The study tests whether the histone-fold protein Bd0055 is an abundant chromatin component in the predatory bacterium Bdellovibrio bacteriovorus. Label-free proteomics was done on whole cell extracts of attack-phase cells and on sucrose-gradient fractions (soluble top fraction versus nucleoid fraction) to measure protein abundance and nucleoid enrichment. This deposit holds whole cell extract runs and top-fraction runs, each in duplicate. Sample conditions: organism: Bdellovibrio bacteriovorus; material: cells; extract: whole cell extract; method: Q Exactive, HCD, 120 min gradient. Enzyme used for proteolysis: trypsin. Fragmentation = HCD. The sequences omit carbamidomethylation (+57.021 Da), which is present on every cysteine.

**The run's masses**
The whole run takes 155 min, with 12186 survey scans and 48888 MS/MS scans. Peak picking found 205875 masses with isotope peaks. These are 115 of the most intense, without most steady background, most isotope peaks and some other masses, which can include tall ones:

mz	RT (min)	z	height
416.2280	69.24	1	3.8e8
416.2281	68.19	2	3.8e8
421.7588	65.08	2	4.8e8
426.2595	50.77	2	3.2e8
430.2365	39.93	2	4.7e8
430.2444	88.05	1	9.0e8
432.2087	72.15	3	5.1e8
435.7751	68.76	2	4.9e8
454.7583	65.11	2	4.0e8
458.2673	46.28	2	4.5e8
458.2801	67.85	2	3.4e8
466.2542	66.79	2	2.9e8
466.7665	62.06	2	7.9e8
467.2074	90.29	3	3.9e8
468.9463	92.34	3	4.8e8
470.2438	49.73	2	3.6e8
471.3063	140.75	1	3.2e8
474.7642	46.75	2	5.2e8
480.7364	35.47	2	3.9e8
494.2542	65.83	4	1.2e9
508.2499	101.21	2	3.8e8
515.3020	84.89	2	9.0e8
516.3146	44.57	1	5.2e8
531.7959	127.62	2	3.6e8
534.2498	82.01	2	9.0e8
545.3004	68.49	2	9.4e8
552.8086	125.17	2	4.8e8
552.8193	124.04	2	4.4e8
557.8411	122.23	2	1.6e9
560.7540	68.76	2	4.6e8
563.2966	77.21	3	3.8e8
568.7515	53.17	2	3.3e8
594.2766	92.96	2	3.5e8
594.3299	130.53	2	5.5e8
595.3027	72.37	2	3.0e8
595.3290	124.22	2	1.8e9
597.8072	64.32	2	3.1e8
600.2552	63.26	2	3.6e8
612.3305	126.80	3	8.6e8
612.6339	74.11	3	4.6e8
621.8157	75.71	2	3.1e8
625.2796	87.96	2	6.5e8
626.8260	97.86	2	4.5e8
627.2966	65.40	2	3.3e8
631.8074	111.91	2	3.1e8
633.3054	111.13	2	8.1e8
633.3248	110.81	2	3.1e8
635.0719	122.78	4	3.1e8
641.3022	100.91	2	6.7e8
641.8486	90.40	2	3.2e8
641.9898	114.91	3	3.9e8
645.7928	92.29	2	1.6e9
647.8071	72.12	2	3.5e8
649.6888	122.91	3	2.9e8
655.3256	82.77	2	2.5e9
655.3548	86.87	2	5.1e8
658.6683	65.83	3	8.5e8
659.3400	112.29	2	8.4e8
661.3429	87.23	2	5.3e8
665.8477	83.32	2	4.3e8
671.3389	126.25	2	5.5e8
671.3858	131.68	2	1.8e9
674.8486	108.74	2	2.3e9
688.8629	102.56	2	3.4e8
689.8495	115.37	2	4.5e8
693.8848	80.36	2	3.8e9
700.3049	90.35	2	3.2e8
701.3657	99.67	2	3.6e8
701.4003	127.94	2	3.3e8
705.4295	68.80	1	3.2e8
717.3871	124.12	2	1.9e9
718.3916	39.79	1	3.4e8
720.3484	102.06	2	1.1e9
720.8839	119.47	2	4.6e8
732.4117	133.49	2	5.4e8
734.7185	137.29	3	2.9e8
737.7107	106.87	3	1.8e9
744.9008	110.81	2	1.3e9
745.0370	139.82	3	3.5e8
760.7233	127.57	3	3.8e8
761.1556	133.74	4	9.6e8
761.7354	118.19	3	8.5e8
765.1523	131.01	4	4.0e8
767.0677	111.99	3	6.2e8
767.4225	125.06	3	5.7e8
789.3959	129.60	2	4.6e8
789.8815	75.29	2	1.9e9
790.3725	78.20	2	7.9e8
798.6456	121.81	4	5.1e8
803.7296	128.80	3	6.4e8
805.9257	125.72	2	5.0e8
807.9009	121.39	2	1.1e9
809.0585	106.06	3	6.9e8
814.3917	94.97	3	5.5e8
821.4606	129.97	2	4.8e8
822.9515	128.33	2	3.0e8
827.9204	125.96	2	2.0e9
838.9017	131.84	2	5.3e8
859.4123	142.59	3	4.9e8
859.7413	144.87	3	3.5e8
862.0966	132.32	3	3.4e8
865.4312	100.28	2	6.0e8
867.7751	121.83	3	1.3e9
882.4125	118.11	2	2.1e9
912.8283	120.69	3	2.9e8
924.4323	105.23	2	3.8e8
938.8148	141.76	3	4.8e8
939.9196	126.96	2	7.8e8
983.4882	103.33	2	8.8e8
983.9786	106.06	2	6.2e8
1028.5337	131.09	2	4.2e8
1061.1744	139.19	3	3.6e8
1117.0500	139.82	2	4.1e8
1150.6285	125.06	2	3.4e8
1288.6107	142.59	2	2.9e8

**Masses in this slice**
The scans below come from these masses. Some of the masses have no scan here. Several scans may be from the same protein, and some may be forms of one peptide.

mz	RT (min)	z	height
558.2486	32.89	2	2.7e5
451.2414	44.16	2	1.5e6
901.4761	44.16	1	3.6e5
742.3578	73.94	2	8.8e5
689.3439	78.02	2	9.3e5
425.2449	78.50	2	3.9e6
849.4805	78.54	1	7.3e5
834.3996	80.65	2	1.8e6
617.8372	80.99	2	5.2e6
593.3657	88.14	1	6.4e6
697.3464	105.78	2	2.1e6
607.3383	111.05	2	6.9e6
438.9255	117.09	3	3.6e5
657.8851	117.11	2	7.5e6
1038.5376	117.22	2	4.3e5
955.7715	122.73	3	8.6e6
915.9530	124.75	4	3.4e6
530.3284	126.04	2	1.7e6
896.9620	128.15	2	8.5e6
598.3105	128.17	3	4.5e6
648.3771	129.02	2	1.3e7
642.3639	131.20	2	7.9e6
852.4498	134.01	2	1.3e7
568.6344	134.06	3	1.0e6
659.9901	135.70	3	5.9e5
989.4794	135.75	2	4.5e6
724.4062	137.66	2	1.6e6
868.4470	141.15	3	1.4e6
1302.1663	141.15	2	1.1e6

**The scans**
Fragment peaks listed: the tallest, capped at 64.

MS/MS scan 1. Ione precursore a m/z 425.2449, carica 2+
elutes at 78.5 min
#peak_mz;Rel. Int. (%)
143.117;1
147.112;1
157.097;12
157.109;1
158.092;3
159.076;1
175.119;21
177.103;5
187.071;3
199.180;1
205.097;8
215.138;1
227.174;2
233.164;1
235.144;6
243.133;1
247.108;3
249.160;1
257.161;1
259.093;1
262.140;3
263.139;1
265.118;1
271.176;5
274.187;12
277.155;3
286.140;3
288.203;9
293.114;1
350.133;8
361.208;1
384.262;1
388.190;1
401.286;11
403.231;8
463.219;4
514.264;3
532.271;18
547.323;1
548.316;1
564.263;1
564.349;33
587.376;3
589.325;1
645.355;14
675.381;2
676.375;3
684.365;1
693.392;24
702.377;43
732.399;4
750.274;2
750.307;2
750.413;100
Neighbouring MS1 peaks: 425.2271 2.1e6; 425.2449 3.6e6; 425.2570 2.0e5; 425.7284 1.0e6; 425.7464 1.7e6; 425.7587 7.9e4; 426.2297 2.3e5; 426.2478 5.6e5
Ranked matches: {"VGEYLLR": 0.99}
Protein: Endolytic murein transglycosylase (mltG, Q6MRF5)
Peaks accounted for: y1 175.119, y2 288.203, y3 401.286, y4 564.349, y5 693.392, y6 750.413, b2 157.097, b3 286.140, y1-H2O 157.109, y1-NH3 158.092, y2-NH3 271.176, y3-NH3 384.262, y4-NH3 547.323, y6-H2O 732.399, int. GE-CO 159.076, int. GE 187.071, int. LL-CO 199.180, int. LL 227.174, int. YL-CO 249.160, int. EY-CO 265.118, int. YL 277.155, int. EY 293.114, int. GEY 350.133, int. GEYL 463.219
Probable co-eluting peptide: FGLEEVR, 2+, precursor 425.23. Ions: b2 205.097, y2 274.187, y3 403.231, y4 532.271, y5 645.355, y6 702.377

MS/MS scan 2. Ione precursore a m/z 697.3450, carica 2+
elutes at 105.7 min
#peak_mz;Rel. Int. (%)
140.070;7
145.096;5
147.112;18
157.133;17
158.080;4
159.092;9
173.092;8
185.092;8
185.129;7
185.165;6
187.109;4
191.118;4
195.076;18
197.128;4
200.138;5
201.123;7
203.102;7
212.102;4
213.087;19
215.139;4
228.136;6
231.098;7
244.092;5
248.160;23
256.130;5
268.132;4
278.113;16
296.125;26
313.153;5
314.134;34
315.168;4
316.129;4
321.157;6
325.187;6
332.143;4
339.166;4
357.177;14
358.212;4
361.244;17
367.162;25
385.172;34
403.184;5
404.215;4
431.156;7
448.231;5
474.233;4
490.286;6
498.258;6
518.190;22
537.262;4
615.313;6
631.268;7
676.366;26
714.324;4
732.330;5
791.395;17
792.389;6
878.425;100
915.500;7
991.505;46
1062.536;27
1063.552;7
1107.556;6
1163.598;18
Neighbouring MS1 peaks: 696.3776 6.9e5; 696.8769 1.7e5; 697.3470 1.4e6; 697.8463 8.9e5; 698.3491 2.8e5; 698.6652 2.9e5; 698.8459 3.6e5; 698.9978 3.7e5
Ranked matches: {"ETTALSDWEITK": 0.99}
Protein: ABC transporter, ATP-binding protein (Bd3807, Q6MGW2)
Peaks accounted for: y1 147.112, y2 248.160, y3 361.244, y4 490.286, y5 676.366, y6 791.395, y7 878.425, y8 991.505, y9 1062.536, y10 1163.598, b2 231.098, b3 332.143, b4 403.184, b2-H2O 213.087, b3-H2O 314.134, b4-H2O 385.172, b5-H2O 498.258, a2 203.102, int. TA-CO 145.096, int. AL-CO 157.133, int. TA 173.092, int. AL 185.129, int. IT-H2O 197.128, int. LS 201.123, int. IT 215.139, int. WE 316.129, int. DWE 431.156, int. SDWE 518.190, immonium W 159.092

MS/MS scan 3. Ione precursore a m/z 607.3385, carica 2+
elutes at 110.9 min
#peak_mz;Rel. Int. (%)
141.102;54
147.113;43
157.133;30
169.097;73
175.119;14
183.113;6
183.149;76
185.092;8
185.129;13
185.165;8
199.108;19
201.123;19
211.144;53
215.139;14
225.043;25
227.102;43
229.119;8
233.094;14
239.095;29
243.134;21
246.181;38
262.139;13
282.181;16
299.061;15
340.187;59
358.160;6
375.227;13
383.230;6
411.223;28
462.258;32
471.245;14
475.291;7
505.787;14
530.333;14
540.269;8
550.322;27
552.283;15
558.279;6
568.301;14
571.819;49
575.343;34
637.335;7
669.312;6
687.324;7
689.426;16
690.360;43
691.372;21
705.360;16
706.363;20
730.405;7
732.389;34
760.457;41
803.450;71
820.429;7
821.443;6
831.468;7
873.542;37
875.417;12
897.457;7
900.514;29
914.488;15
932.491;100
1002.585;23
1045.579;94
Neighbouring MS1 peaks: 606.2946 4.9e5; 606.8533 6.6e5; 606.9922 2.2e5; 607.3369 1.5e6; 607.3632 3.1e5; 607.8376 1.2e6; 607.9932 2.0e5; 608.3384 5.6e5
Ranked matches: {"APLELDLSEVK": 0.99}
Protein: Uncharacterized protein (Bd0406, Q6MQQ4)
Peaks accounted for: y1 147.113, y2 246.181, y3 375.227, y4 462.258, y5 575.343, y6 690.360, y7 803.450, y8 932.491, y9 1045.579, y10²⁺ 571.819, b2 169.097, b3 282.181, b4 411.223, y8-H2O 914.488, b8-H2O 821.443, a2 141.102, a4 383.230, int. LS-H2O 183.113, int. PL-CO 183.149, int. LS 201.123, int. PL 211.144, int. LE-CO 215.139, int. LD 229.119, int. LE 243.134, int. PLE 340.187, int. ELD 358.160, int. LELD 471.245, int. PLELD 568.301

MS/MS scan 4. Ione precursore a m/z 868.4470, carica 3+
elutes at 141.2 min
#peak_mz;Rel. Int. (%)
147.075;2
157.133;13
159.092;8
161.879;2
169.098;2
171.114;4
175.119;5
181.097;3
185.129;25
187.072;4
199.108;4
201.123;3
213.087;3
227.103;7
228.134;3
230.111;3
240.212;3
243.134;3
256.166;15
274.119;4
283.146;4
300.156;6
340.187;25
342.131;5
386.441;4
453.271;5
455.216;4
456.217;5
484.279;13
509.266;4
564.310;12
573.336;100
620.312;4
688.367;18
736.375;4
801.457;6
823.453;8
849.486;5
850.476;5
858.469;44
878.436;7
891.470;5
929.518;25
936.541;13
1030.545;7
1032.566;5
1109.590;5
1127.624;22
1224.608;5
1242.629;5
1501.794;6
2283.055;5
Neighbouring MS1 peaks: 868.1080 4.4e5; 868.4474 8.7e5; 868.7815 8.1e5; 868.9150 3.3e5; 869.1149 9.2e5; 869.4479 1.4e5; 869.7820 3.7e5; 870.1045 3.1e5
Ranked matches: {"ALALDPEIIFYDDPTAGLDPITSR": 0.99}
Protein: ABC transporter, ATP-binding protein (Bd3807, Q6MGW2)
Peaks accounted for: y1 175.119, y5 573.336, y6 688.367, y7 801.457, y8 858.469, y9 929.518, y10 1030.545, y11 1127.624, y11²⁺ 564.310, y12 1242.629, b2 185.129, b3 256.166, b5 484.279, b8 823.453, b9 936.541, y11-H2O 1109.590, y12-H2O 1224.608, a2 157.133, int. GL 171.114, int. PT-H2O 181.097, int. PT 199.108, int. DP 213.087, int. PE 227.103, int. EI 243.134, int. ALD 300.156, int. PEI 340.187, int. DPE 342.131, int. PEII 453.271, int. LDPE 455.216

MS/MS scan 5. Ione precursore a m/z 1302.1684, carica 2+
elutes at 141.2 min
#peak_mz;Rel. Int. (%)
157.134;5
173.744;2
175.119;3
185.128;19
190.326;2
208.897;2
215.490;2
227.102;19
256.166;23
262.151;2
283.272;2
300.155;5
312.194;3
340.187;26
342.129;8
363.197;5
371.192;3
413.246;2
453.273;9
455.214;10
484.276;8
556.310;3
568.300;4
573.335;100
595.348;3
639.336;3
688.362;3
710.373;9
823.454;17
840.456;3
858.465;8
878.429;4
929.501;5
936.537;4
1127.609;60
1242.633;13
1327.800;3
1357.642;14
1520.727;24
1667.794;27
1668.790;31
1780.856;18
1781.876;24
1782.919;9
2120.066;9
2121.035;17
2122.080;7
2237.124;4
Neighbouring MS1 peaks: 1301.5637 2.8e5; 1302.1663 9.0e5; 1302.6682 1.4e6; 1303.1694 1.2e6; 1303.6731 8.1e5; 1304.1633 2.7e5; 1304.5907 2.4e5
The same neutral mass as scan 4, in a different charge state and at about the same time. Recurring here: scan 4's b9, y1, y5, y6, y8, y9, y11 and y12.
Ranked matches: {"ALALDPEIIFYDDPTAGLDPITSR": 0.99}
Protein: ABC transporter, ATP-binding protein (Bd3807, Q6MGW2)
Peaks accounted for: y1 175.119, y2 262.151, y3 363.197, y5 573.335, y6 688.362, y8 858.465, y9 929.501, y11 1127.609, y12 1242.633, y13 1357.642, y14 1520.727, y15 1667.794, y16 1780.856, y19 2120.066, b2 185.128, b3 256.166, b5 484.276, b7 710.373, b8 823.454, b9 936.537, y5-NH3 556.310, y8-H2O 840.456, a2 157.134, int. PE 227.102, int. ALD 300.155, int. PIT 312.194, int. PEI 340.187, int. DPE 342.129, int. PEII 453.273, int. LDPE 455.214, y15 M+1 1668.790

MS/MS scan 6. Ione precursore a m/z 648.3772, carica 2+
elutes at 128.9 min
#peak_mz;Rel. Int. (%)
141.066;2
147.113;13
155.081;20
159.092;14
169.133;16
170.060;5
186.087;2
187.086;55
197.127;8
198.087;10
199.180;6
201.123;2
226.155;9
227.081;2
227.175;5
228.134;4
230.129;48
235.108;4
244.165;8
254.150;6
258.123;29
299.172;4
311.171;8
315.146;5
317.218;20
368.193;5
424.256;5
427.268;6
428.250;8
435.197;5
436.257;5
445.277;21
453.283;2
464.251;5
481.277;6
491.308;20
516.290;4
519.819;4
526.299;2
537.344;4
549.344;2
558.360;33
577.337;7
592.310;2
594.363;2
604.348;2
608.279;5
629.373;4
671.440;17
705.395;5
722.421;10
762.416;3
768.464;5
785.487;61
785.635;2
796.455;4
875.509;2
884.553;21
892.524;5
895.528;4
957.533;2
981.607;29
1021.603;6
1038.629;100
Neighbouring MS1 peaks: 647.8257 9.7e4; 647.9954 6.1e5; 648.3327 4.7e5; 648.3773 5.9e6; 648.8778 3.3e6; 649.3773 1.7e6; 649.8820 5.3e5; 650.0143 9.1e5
Ranked matches: {"AWGPVNLLQGLK": 0.99}
Protein: Lipoprotein (Bd1594, Q6MMN2)
Peaks accounted for: y1 147.113, y3 317.218, y4 445.277, y5 558.360, y6 671.440, y7 785.487, y8 884.553, y9 981.607, y9²⁺ 491.308, y10 1038.629, y10²⁺ 519.819, b2 258.123, b3 315.146, y4-H2O 427.268, y4-NH3 428.250, y7-NH3 768.464, y10-NH3 1021.603, y11-NH3²⁺ 604.348, b6-NH3 608.279, a2 230.129, int. GP 155.081, int. PV-CO 169.133, int. QG 186.087, int. PV 197.127, int. LL-CO 199.180, int. LL 227.175, int. NL 228.134, int. GPV 254.150, int. LQG 299.172, int. PVN 311.171, int. GPVN 368.193, int. PVNL 424.256, immonium W 159.092

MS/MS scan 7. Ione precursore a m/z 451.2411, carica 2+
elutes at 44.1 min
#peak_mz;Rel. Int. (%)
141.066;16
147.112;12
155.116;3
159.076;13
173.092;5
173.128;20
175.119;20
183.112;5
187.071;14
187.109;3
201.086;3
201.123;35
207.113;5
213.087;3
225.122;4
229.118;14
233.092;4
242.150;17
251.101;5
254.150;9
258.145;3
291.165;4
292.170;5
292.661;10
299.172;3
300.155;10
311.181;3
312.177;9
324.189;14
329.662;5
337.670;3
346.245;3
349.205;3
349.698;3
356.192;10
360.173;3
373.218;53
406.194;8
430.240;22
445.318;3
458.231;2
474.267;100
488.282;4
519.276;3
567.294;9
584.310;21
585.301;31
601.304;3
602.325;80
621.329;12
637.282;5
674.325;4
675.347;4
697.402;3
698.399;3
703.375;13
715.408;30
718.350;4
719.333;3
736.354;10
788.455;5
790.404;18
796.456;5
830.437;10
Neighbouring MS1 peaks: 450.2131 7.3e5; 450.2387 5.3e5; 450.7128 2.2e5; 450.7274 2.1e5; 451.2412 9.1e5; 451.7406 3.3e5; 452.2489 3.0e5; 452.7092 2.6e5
Ranked matches: {"ADLQTPTR": 0.99}
Protein: Endolytic murein transglycosylase (mltG, Q6MRF5)
Peaks accounted for: y1 175.119, y3 373.218, y4 474.267, y5 602.325, y6 715.408, y7 830.437, b2 187.071, b3 300.155, y3-NH3 356.192, y5-H2O 584.310, y5-NH3 585.301, y5-H2O²⁺ 292.661, y6-H2O 697.402, y6-H2O²⁺ 349.205, y6-NH3²⁺ 349.698, a2 159.076, int. DL-CO 201.123, int. DL 229.118, int. LQ 242.150

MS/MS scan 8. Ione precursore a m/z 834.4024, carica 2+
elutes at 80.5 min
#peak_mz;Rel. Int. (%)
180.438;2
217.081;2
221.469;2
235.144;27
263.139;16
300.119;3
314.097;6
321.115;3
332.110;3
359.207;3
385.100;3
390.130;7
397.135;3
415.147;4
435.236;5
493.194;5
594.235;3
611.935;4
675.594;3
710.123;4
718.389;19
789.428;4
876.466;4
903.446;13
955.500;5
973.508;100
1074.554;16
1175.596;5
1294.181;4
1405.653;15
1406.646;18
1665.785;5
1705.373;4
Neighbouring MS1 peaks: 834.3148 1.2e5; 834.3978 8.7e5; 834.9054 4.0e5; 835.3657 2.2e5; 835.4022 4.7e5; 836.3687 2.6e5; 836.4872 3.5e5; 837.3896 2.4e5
Ranked matches: {"YVDDTTPSAPVYRPS": 0.99}
Protein: Lipoprotein (Bd1594, Q6MMN2)
Peaks accounted for: y3 359.207, y6 718.389, y7 789.428, y8 876.466, y9 973.508, y10 1074.554, y11 1175.596, y13 1405.653, b2 263.139, b4 493.194, b5 594.235, y9-H2O 955.500, a2 235.144, int. DT 217.081, int. DDT-H2O 314.097, int. DDT 332.110, y13 M+1 1406.646

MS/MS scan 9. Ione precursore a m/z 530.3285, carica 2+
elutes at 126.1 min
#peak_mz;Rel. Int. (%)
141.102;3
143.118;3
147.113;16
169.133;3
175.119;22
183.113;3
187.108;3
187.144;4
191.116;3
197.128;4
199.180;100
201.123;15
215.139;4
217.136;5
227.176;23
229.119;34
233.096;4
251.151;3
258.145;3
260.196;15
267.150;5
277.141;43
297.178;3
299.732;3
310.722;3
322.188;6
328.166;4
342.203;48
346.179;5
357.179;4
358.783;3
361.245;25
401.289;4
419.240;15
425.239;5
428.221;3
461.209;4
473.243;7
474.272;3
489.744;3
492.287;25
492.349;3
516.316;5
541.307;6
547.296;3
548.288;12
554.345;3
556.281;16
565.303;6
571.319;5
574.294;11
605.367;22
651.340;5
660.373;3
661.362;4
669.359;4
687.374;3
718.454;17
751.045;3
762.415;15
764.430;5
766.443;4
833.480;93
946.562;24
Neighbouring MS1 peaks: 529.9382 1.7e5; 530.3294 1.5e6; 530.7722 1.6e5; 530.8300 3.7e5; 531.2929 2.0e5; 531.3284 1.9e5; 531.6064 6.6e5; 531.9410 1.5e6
Ranked matches: {"IIDLIMTLK": 0.99}
Protein: ABC transporter, ATP-binding protein (Bd3807, Q6MGW2)
Peaks accounted for: y1 147.113, y2 260.196, y3 361.245, y4 492.287, y5 605.367, y6 718.454, y7 833.480, y8 946.562, b2 227.176, b3 342.203, y4-H2O 474.272, a2 199.180, int. TL-CO 187.144, int. TL-H2O 197.128, int. ID-CO 201.123, int. TL 215.139, int. ID 229.119, int. MT 233.096, int. IMT 346.179, int. DLIM 473.243

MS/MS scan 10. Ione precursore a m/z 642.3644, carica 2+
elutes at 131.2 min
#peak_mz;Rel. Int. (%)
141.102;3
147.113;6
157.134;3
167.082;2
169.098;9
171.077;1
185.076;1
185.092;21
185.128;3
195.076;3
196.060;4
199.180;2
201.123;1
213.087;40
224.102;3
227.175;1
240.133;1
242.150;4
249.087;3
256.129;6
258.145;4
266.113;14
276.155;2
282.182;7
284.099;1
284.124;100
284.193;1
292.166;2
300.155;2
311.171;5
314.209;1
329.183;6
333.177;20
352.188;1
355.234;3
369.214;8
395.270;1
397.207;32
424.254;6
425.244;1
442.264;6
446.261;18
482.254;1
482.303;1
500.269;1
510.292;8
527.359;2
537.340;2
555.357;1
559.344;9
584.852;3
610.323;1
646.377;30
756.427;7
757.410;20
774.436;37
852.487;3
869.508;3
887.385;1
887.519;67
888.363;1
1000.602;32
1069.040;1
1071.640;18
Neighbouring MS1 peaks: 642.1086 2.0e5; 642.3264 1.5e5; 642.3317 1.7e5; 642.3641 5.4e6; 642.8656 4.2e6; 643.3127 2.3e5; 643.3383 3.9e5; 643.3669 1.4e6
Ranked matches: {"DPALIQSLLGEK": 0.99}
Protein: Endolytic murein transglycosylase (mltG, Q6MRF5)
Peaks accounted for: y1 147.113, y2 276.155, y3 333.177, y4 446.261, y5 559.344, y6 646.377, y7 774.436, y8 887.519, y9 1000.602, y10 1071.640, y11²⁺ 584.852, b2 213.087, b3 284.124, b4 397.207, b5 510.292, y2-H2O 258.145, y7-H2O 756.427, y7-NH3 757.410, y8-H2O 869.508, b2-H2O 195.076, b3-H2O 266.113, a2 185.092, a3 256.129, a4 369.214, int. PA-CO 141.102, int. AL-CO 157.134, int. PA 169.098, int. AL 185.128, int. LI-CO 199.180, int. SL 201.123, int. LI 227.175, int. IQ 242.150, int. PAL 282.182, int. LGE 300.155, int. IQS-H2O 311.171, int. SLL 314.209, int. IQS 329.183, int. LIQ 355.234, int. LIQS 442.264

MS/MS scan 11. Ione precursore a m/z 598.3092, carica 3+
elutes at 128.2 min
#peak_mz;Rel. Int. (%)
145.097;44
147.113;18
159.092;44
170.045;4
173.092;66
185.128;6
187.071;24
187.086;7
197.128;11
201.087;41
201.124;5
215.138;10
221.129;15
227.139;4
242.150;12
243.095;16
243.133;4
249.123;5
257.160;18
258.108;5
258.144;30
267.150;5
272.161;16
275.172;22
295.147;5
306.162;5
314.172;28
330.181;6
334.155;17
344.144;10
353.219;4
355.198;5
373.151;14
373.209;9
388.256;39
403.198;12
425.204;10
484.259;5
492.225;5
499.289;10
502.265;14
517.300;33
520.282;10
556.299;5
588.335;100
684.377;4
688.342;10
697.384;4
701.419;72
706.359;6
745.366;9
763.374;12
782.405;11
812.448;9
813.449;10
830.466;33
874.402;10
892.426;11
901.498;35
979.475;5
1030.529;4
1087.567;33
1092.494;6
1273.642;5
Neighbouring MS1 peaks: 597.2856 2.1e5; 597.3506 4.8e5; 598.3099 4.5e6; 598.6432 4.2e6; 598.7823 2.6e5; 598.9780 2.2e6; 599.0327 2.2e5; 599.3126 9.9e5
Ranked matches: {"TAVTFWGEAEIAELQK": 0.99}
Protein: Lipoprotein (Bd1594, Q6MMN2)
Peaks accounted for: y1 147.113, y2 275.172, y3 388.256, y4 517.300, y5 588.335, y6 701.419, y7 830.466, y8 901.498, y9 1030.529, y10 1087.567, y11 1273.642, b2 173.092, b3 272.161, b4 373.209, b5 520.282, b6 706.359, b7 763.374, b8 892.426, b10 1092.494, y2-H2O 257.160, y2-NH3 258.144, y4-H2O 499.289, y7-H2O 812.448, y7-NH3 813.449, b4-H2O 355.198, b5-H2O 502.265, b6-H2O 688.342, b7-H2O 745.366, b8-H2O 874.402, a2 145.097, int. IA 185.128, int. GE 187.071, int. EA 201.087, int. VT 201.124, int. EI-CO 215.138, int. TF-CO 221.129, int. LQ 242.150, int. EI 243.133, int. TF 249.123, int. GEA 258.108, int. FW-CO 306.162, int. AEI 314.172, int. FW 334.155, int. WGE 373.151, int. TFWG 492.225, immonium W 159.092

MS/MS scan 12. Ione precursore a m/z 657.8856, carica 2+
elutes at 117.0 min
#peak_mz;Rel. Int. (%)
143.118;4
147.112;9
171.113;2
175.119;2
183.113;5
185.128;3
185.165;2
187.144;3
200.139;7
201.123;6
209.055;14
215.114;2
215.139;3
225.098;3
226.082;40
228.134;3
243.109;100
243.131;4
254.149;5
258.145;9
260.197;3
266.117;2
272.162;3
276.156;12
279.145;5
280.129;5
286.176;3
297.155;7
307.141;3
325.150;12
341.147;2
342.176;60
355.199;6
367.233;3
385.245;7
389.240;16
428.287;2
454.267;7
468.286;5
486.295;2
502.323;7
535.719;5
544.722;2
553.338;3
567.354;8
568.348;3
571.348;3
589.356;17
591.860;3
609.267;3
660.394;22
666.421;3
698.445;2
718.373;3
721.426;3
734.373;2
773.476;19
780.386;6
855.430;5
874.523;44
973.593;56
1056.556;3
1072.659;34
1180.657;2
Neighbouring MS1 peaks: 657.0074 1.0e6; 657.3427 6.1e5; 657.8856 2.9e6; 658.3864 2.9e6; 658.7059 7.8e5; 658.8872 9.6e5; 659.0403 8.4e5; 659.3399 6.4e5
Ranked matches: {"NQVVTLASIIEK": 0.99}
Protein: Endolytic murein transglycosylase (mltG, Q6MRF5)
Peaks accounted for: y1 147.112, y2 276.156, y3 389.240, y4 502.323, y5 589.356, y6 660.394, y7 773.476, y8 874.523, y9 973.593, y10 1072.659, b2 243.109, b3 342.176, y2-H2O 258.145, y5-H2O 571.348, y11-H2O²⁺ 591.860, b2-H2O 225.098, b2-NH3 226.082, b3-NH3 325.150, a2 215.114, int. VT-H2O 183.113, int. LA 185.128, int. TL-CO 187.144, int. QV-CO 200.139, int. VT 201.123, int. TL 215.139, int. QV 228.134, int. LAS-H2O 254.149, int. LAS 272.162, int. TLA 286.176, int. VTLA 385.245

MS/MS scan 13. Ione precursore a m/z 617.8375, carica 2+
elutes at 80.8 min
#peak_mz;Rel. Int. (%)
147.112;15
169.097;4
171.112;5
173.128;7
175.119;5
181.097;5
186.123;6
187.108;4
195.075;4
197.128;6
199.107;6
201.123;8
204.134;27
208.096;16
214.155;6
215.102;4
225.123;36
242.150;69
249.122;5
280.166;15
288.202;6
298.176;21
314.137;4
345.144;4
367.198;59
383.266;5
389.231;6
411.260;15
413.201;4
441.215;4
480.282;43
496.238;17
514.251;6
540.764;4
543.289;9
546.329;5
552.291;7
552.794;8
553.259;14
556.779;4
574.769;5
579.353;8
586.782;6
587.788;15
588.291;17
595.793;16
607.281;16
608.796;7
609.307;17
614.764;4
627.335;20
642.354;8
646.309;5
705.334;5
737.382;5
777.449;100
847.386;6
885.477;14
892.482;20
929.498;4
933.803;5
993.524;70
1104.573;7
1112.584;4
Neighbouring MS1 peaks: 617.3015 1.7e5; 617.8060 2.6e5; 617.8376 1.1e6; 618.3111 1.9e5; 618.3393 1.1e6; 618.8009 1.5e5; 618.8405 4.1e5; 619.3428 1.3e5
Ranked matches: {"LQTDPTVIYGK": 0.99}
Protein: Endolytic murein transglycosylase (mltG, Q6MRF5)
Peaks accounted for: y1 147.112, y2 204.134, y3 367.198, y4 480.282, y5 579.353, y7 777.449, y7²⁺ 389.231, y8 892.482, y9 993.524, b2 242.150, y2-H2O 186.123, y2-NH3 187.108, y10-NH3 1104.573, y10-H2O²⁺ 552.291, b2-NH3 225.123, b7-H2O 737.382, a2 214.155, int. PT-CO 171.112, int. TV-CO 173.128, int. PT-H2O 181.097, int. PT 199.107, int. TV 201.123, int. PTV-H2O 280.166, int. PTV 298.176, int. TDP 314.137, int. QTD 345.144, int. PTVI 411.260, int. DPTV 413.201, y10-H2O²⁺ M+1 552.794

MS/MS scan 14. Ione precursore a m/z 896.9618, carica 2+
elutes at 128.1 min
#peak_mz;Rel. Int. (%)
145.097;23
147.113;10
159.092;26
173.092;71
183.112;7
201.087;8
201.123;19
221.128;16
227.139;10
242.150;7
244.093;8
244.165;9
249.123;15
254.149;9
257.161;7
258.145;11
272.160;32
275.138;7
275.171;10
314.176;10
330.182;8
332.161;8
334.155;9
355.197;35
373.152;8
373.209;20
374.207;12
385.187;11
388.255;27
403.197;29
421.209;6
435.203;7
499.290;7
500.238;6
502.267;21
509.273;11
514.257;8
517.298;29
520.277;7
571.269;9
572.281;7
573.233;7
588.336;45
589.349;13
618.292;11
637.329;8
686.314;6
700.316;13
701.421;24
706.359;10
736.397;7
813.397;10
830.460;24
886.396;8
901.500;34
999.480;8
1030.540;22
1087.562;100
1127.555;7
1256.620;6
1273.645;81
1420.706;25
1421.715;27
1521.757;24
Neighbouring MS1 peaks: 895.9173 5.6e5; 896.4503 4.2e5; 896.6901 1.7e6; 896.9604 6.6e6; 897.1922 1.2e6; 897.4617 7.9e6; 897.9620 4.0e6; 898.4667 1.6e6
The same neutral mass as scan 11, at another charge and at about the same time. The peaks in common include scan 11's y4, y5, y6, y7, y8, y9, y10 and y11.
Ranked matches: {"TAVTFWGEAEIAELQK": 0.99}
Protein: Lipoprotein (Bd1594, Q6MMN2)
Peaks accounted for: y1 147.113, y2 275.171, y3 388.255, y4 517.298, y5 588.336, y6 701.421, y7 830.460, y8 901.500, y9 1030.540, y10 1087.562, y11 1273.645, y11²⁺ 637.329, y12 1420.706, y13 1521.757, b2 173.092, b3 272.160, b4 373.209, b5 520.277, b6 706.359, y2-H2O 257.161, y2-NH3 258.145, y4-H2O 499.290, y11-NH3 1256.620, b3-H2O 254.149, b4-H2O 355.197, b5-H2O 502.267, a2 145.097, a3 244.165, int. VT-H2O 183.112, int. EA 201.087, int. VT 201.123, int. TF-CO 221.128, int. LQ 242.150, int. TF 249.123, int. FW 334.155, int. WGE 373.152, int. TFW 435.203, immonium W 159.092, y12 M+1 1421.715

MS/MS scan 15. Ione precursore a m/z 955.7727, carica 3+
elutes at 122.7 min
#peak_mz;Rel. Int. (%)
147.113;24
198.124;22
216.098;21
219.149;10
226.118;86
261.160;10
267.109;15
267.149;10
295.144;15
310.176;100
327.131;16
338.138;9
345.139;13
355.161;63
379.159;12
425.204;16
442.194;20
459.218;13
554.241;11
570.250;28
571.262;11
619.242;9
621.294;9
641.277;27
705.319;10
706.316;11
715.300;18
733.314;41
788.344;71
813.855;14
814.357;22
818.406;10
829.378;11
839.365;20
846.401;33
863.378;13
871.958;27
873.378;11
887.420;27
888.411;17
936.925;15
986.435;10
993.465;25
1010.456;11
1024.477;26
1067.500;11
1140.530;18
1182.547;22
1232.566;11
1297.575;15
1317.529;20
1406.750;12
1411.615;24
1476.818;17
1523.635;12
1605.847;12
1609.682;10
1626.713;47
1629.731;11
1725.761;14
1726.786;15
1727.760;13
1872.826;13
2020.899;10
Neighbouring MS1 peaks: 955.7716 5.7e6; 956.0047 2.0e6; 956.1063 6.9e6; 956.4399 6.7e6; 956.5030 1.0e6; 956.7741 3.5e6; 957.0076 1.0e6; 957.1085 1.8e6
Ranked matches: {"PQESQYLFFVSQNDGTHVFSEDYK": 0.99}
Protein: Endolytic murein transglycosylase (mltG, Q6MRF5)
Peaks accounted for: y1 147.113, y2 310.176, y3 425.204, y4 554.241, y5 641.277, y6 788.344, y7 887.420, y8 1024.477, y10 1182.547, y11 1297.575, y12 1411.615, y12²⁺ 706.316, y14 1626.713, y14²⁺ 813.855, y15 1725.761, y15²⁺ 863.378, y16 1872.826, y16²⁺ 936.925, y17²⁺ 1010.456, b2 226.118, b3 355.161, b4 442.194, b5 570.250, b6 733.314, b7 846.401, b8 993.465, b9 1140.530, y14-NH3 1609.682, b3-NH3 338.138, b6-H2O 715.300, b7-NH3 829.378, a2 198.124, a6 705.319, a7 818.406, int. SQ 216.098, int. LF 261.160, int. FF-CO 267.149, int. FF 295.144, int. QES-H2O 327.131, int. QES 345.139, int. SQY 379.159, y14²⁺ M+1 814.357

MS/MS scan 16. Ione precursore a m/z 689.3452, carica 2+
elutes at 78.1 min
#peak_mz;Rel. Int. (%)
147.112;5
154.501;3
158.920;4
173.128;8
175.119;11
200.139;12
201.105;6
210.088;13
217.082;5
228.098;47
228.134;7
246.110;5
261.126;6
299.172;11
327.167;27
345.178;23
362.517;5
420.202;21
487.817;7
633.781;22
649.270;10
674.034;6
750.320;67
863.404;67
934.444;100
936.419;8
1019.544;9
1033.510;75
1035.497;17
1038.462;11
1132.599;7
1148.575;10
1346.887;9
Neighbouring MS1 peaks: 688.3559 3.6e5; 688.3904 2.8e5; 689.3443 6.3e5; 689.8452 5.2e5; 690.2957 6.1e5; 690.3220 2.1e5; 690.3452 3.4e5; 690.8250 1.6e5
Ranked matches: {"GSTVVAITNDMNR": 0.99}
Protein: ABC transporter, ATP-binding protein (Bd3807, Q6MGW2)
Peaks accounted for: y1 175.119, y3 420.202, y5 649.270, y6 750.320, y7 863.404, y8 934.444, y9 1033.510, b3 246.110, b4 345.178, b3-H2O 228.098, b4-H2O 327.167

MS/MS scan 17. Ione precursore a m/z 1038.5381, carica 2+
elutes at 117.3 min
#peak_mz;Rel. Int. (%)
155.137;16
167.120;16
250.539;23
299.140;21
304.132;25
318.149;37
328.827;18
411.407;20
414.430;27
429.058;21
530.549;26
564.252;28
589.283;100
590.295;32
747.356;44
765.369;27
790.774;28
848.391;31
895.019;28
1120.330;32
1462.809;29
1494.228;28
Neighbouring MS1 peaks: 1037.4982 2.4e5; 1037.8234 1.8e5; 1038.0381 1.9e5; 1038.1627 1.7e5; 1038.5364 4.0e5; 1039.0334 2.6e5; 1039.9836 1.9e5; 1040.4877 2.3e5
Ranked matches: {"IGM(ox)VVDQELLITGTPDETK via the M+1 peak": 0.60}
Protein: ABC transporter, ATP-binding protein (Bd3807, Q6MGW2), if the peptide is right
Peaks accounted for: y5 589.283, y7 747.356, y8 848.391, b3 318.149, int. GM(ox)V 304.132

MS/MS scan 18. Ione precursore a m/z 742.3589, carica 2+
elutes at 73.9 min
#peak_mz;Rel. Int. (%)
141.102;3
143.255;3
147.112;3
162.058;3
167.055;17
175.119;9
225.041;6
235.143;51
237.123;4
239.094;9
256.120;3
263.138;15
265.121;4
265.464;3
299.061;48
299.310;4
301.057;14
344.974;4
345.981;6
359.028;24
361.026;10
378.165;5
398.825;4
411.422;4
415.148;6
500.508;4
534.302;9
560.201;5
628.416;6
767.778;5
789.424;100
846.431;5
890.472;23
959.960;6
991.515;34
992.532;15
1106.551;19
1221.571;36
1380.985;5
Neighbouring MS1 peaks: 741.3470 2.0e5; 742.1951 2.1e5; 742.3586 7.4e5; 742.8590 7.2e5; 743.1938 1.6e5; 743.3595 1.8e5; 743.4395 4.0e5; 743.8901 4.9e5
Compared with scan 8, the neutral mass is about 184.09 Da lighter. Recurring here: scan 8's b2. Moved by the same mass: that scan's y3 to 175.119 (y1 here), y6 to 534.302 (y4 here), y9 to 789.424 (y7 here), y10 to 890.472 (y8 here), y11 to 991.515 (y9 here).
Ranked matches: {"YVDDTTPSAPVYR": 0.99}
Protein: Lipoprotein (Bd1594, Q6MMN2)
Peaks accounted for: y1 175.119, y4 534.302, y7 789.424, y8 890.472, y9 991.515, y10 1106.551, y11 1221.571, b2 263.138, b3 378.165, a2 235.143

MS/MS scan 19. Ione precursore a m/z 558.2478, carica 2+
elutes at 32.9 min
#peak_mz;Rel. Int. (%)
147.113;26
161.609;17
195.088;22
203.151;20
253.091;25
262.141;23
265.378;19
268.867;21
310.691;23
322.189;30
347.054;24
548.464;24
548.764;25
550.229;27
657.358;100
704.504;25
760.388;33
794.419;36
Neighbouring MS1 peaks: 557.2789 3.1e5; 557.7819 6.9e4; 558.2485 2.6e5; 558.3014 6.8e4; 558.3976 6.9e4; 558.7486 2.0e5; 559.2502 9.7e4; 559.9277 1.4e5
Ranked matches: no reliable match

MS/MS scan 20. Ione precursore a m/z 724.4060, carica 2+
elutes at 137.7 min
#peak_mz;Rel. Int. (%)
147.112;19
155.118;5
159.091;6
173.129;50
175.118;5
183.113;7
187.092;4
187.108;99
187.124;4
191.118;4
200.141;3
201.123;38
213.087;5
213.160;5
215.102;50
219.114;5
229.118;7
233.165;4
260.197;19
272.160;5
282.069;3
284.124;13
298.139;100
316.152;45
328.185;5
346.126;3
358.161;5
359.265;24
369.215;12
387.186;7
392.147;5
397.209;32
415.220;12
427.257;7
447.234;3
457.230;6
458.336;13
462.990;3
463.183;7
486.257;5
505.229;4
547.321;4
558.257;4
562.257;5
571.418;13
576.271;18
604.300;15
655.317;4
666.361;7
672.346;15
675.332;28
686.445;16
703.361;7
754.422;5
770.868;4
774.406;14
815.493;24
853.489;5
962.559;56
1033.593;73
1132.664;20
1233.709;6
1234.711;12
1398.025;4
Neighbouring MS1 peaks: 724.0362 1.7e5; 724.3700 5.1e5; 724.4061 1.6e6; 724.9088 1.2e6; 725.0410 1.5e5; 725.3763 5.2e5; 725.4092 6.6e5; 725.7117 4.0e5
Ranked matches: {"DVTVAFEDLVVLK": 0.99}
Protein: ABC transporter, ATP-binding protein (Bd3807, Q6MGW2)
Peaks accounted for: y1 147.112, y2 260.197, y3 359.265, y4 458.336, y5 571.418, y6 686.445, y7 815.493, y8 962.559, y9 1033.593, y10 1132.664, y11 1233.709, b2 215.102, b3 316.152, b4 415.220, b5 486.257, b3-H2O 298.139, b4-H2O 397.209, a2 187.108, int. VT-CO 173.129, int. VT-H2O 183.113, int. AF-CO 191.118, int. VT 201.123, int. LV 213.160, int. AF 219.114, int. DL 229.118, int. TVA 272.160, int. DLV 328.185, int. EDL 358.161, int. FED 392.147, int. DLVV 427.257, int. EDLV 457.230, int. AFED 463.183, int. FEDL 505.229

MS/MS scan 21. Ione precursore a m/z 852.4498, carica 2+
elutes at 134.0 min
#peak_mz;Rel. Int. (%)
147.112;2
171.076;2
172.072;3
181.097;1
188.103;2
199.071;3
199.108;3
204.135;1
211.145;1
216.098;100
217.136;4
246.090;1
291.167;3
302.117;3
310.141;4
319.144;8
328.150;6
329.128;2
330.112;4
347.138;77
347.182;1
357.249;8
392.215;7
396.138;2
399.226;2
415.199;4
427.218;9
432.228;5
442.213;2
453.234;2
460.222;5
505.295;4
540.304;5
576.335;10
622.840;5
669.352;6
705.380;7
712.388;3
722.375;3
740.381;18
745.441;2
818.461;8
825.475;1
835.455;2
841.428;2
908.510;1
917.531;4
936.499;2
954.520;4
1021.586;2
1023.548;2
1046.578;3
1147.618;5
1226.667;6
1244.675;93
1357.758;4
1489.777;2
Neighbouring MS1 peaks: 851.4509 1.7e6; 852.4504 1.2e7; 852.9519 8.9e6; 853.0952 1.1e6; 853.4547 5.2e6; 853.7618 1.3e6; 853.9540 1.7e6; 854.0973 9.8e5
Ranked matches: {"TNMIPTEVLEAITSGK": 0.99}
Protein: Endolytic murein transglycosylase (mltG, Q6MRF5)
Peaks accounted for: y1 147.112, y2 204.135, y3 291.167, y4 392.215, y5 505.295, y6 576.335, y7 705.380, y8 818.461, y9 917.531, y10 1046.578, y11 1147.618, y12 1244.675, y12²⁺ 622.840, y13 1357.758, b2 216.098, b3 347.138, b4 460.222, y12-H2O 1226.667, b2-NH3 199.071, b3-H2O 329.128, b3-NH3 330.112, b4-H2O 442.213, a2 188.103, a3 319.144, a4 432.228, int. PT-H2O 181.097, int. PT 199.108, int. IP 211.145, int. NM 246.090, int. PTE-H2O 310.141, int. PTE 328.150, int. PTEV 427.218, int. PTEVL 540.304

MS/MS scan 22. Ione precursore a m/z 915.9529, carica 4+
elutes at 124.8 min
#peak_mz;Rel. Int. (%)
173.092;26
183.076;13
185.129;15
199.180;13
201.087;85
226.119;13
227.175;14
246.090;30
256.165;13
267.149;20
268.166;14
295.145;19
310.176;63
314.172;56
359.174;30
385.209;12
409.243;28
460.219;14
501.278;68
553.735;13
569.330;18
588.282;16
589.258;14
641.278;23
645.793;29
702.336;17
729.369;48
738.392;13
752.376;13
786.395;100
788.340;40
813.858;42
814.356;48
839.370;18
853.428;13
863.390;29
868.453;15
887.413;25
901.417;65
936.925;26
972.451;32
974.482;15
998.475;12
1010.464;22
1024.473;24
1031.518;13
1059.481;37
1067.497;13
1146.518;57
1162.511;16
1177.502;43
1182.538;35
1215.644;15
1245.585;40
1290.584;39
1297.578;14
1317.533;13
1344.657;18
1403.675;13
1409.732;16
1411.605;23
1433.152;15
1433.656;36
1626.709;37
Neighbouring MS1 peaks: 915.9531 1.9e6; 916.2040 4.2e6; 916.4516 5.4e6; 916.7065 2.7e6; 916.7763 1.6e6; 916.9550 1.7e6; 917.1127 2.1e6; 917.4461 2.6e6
Compared with scan 15, this peptide measures about 795.49 Da heavier. The peaks in common include scan 15's y10, y11, y12, y14, y14²⁺, y15²⁺, y16²⁺ and y17²⁺.
Ranked matches: {"EAILAAVKPQESQYLFFVSQNDGTHVFSEDYK": 0.99}
Protein: Endolytic murein transglycosylase (mltG, Q6MRF5)
Peaks accounted for: y2 310.176, y5 641.278, y6 788.340, y7 887.413, y8 1024.473, y10 1182.538, y11 1297.578, y12 1411.605, y14 1626.709, y14²⁺ 813.858, y15²⁺ 863.390, y16²⁺ 936.925, y17²⁺ 1010.464, y24²⁺ 1433.152, y25³⁺ 998.475, b2 201.087, b3 314.172, b6 569.330, b2-H2O 183.076, b4-H2O 409.243, a2 173.092, int. LAA 256.165, y14²⁺ M+1 814.356, y24²⁺ M+1 1433.656

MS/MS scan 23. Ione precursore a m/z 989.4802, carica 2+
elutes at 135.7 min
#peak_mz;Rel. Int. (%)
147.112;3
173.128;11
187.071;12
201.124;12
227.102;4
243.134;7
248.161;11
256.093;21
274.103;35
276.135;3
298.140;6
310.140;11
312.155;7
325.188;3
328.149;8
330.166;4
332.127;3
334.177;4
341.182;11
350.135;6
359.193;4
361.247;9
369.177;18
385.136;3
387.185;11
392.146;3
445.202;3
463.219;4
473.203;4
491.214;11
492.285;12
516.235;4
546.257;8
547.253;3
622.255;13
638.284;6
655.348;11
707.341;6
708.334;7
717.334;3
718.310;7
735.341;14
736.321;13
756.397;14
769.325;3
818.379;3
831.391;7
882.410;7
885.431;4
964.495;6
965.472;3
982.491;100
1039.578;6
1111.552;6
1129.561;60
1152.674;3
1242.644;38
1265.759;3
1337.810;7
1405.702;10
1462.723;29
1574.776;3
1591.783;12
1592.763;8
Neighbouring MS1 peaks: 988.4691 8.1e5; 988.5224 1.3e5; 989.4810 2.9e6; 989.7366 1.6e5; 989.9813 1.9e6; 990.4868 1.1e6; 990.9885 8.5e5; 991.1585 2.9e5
Ranked matches: {"ADSLEGYLFPETYMLTK": 0.99}
Protein: Endolytic murein transglycosylase (mltG, Q6MRF5)
Peaks accounted for: y1 147.112, y2 248.161, y3 361.247, y4 492.285, y5 655.348, y6 756.397, y7 885.431, y8 982.491, y9 1129.561, y10 1242.644, y11 1405.702, y12 1462.723, y13 1591.783, b2 187.071, b3 274.103, b4 387.185, b5 516.235, b7 736.321, y8-H2O 964.495, y8-NH3 965.472, y9-H2O 1111.552, b3-H2O 256.093, b4-H2O 369.177, b7-H2O 718.310, b8-H2O 831.391, a4 359.193, int. SL-CO 173.128, int. SL 201.124, int. PE 227.102, int. LE 243.134, int. PET-H2O 310.140, int. SLE-H2O 312.155, int. PET 328.149, int. SLE 330.166, int. EGY-H2O 332.127, int. GYL 334.177, int. EGY 350.135, int. LEGY 463.219, int. PETY 491.214, int. PETYM 622.255, int. PETYML 735.341

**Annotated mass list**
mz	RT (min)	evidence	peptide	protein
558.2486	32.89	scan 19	unknown	-
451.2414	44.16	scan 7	ADLQTPTR	mltG
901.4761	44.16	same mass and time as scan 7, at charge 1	ADLQTPTR	mltG
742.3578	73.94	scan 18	YVDDTTPSAPVYR	Lipoprotein (Q6MMN2)
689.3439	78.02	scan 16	GSTVVAITNDMNR	ABC transporter, ATP-binding protein (Q6MGW2)
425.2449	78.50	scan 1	VGEYLLR	mltG
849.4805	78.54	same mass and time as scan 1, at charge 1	VGEYLLR	mltG
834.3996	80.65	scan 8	YVDDTTPSAPVYRPS	Lipoprotein (Q6MMN2)
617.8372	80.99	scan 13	LQTDPTVIYGK	mltG
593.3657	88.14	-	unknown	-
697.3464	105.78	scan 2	ETTALSDWEITK	ABC transporter, ATP-binding protein (Q6MGW2)
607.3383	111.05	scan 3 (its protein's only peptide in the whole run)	APLELDLSEVK	Uncharacterized protein (Q6MQQ4) (rests on one peptide)
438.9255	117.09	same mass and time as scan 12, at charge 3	NQVVTLASIIEK	mltG
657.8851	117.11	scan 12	NQVVTLASIIEK	mltG
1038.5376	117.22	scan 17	IGM(ox)VVDQELLITGTPDETK via the M+1 peak (uncertain)	ABC transporter, ATP-binding protein (Q6MGW2), if the peptide is right
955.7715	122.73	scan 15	PQESQYLFFVSQNDGTHVFSEDYK	mltG
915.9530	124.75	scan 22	EAILAAVKPQESQYLFFVSQNDGTHVFSEDYK	mltG
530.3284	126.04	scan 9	IIDLIMTLK	ABC transporter, ATP-binding protein (Q6MGW2)
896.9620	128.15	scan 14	TAVTFWGEAEIAELQK	Lipoprotein (Q6MMN2)
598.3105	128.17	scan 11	TAVTFWGEAEIAELQK	Lipoprotein (Q6MMN2)
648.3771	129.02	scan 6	AWGPVNLLQGLK	Lipoprotein (Q6MMN2)
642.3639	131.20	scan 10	DPALIQSLLGEK	mltG
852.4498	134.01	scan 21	TNMIPTEVLEAITSGK	mltG
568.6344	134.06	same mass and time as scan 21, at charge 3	TNMIPTEVLEAITSGK	mltG
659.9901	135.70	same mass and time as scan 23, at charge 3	ADSLEGYLFPETYMLTK	mltG
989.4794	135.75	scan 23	ADSLEGYLFPETYMLTK	mltG
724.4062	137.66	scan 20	DVTVAFEDLVVLK	ABC transporter, ATP-binding protein (Q6MGW2)
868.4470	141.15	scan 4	ALALDPEIIFYDDPTAGLDPITSR	ABC transporter, ATP-binding protein (Q6MGW2)
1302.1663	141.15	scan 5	ALALDPEIIFYDDPTAGLDPITSR	ABC transporter, ATP-binding protein (Q6MGW2)

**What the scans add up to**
- Scans 1, 7, 10, 12, 13, 15, 21, 22 and 23: 9 peptides of Endolytic murein transglycosylase (mltG, Q6MRF5). These scans cover residues 86-108, 146-174, 208-219, 244-254, 268-275 and 295-326 of its 360 residues.
- Scans 2, 4, 5, 9, 16 and 20: 5 peptides of ABC transporter, ATP-binding protein (Bd3807, Q6MGW2). These scans cover residues 8-20, 107-118, 153-176, 178-186 and 190-202 of its 252 residues. Scan 17 may belong here too.
- Scans 6, 8, 11, 14 and 18: 4 peptides of Lipoprotein (Bd1594, Q6MMN2). These scans cover residues 44-55 and 67-97 of its 141 residues.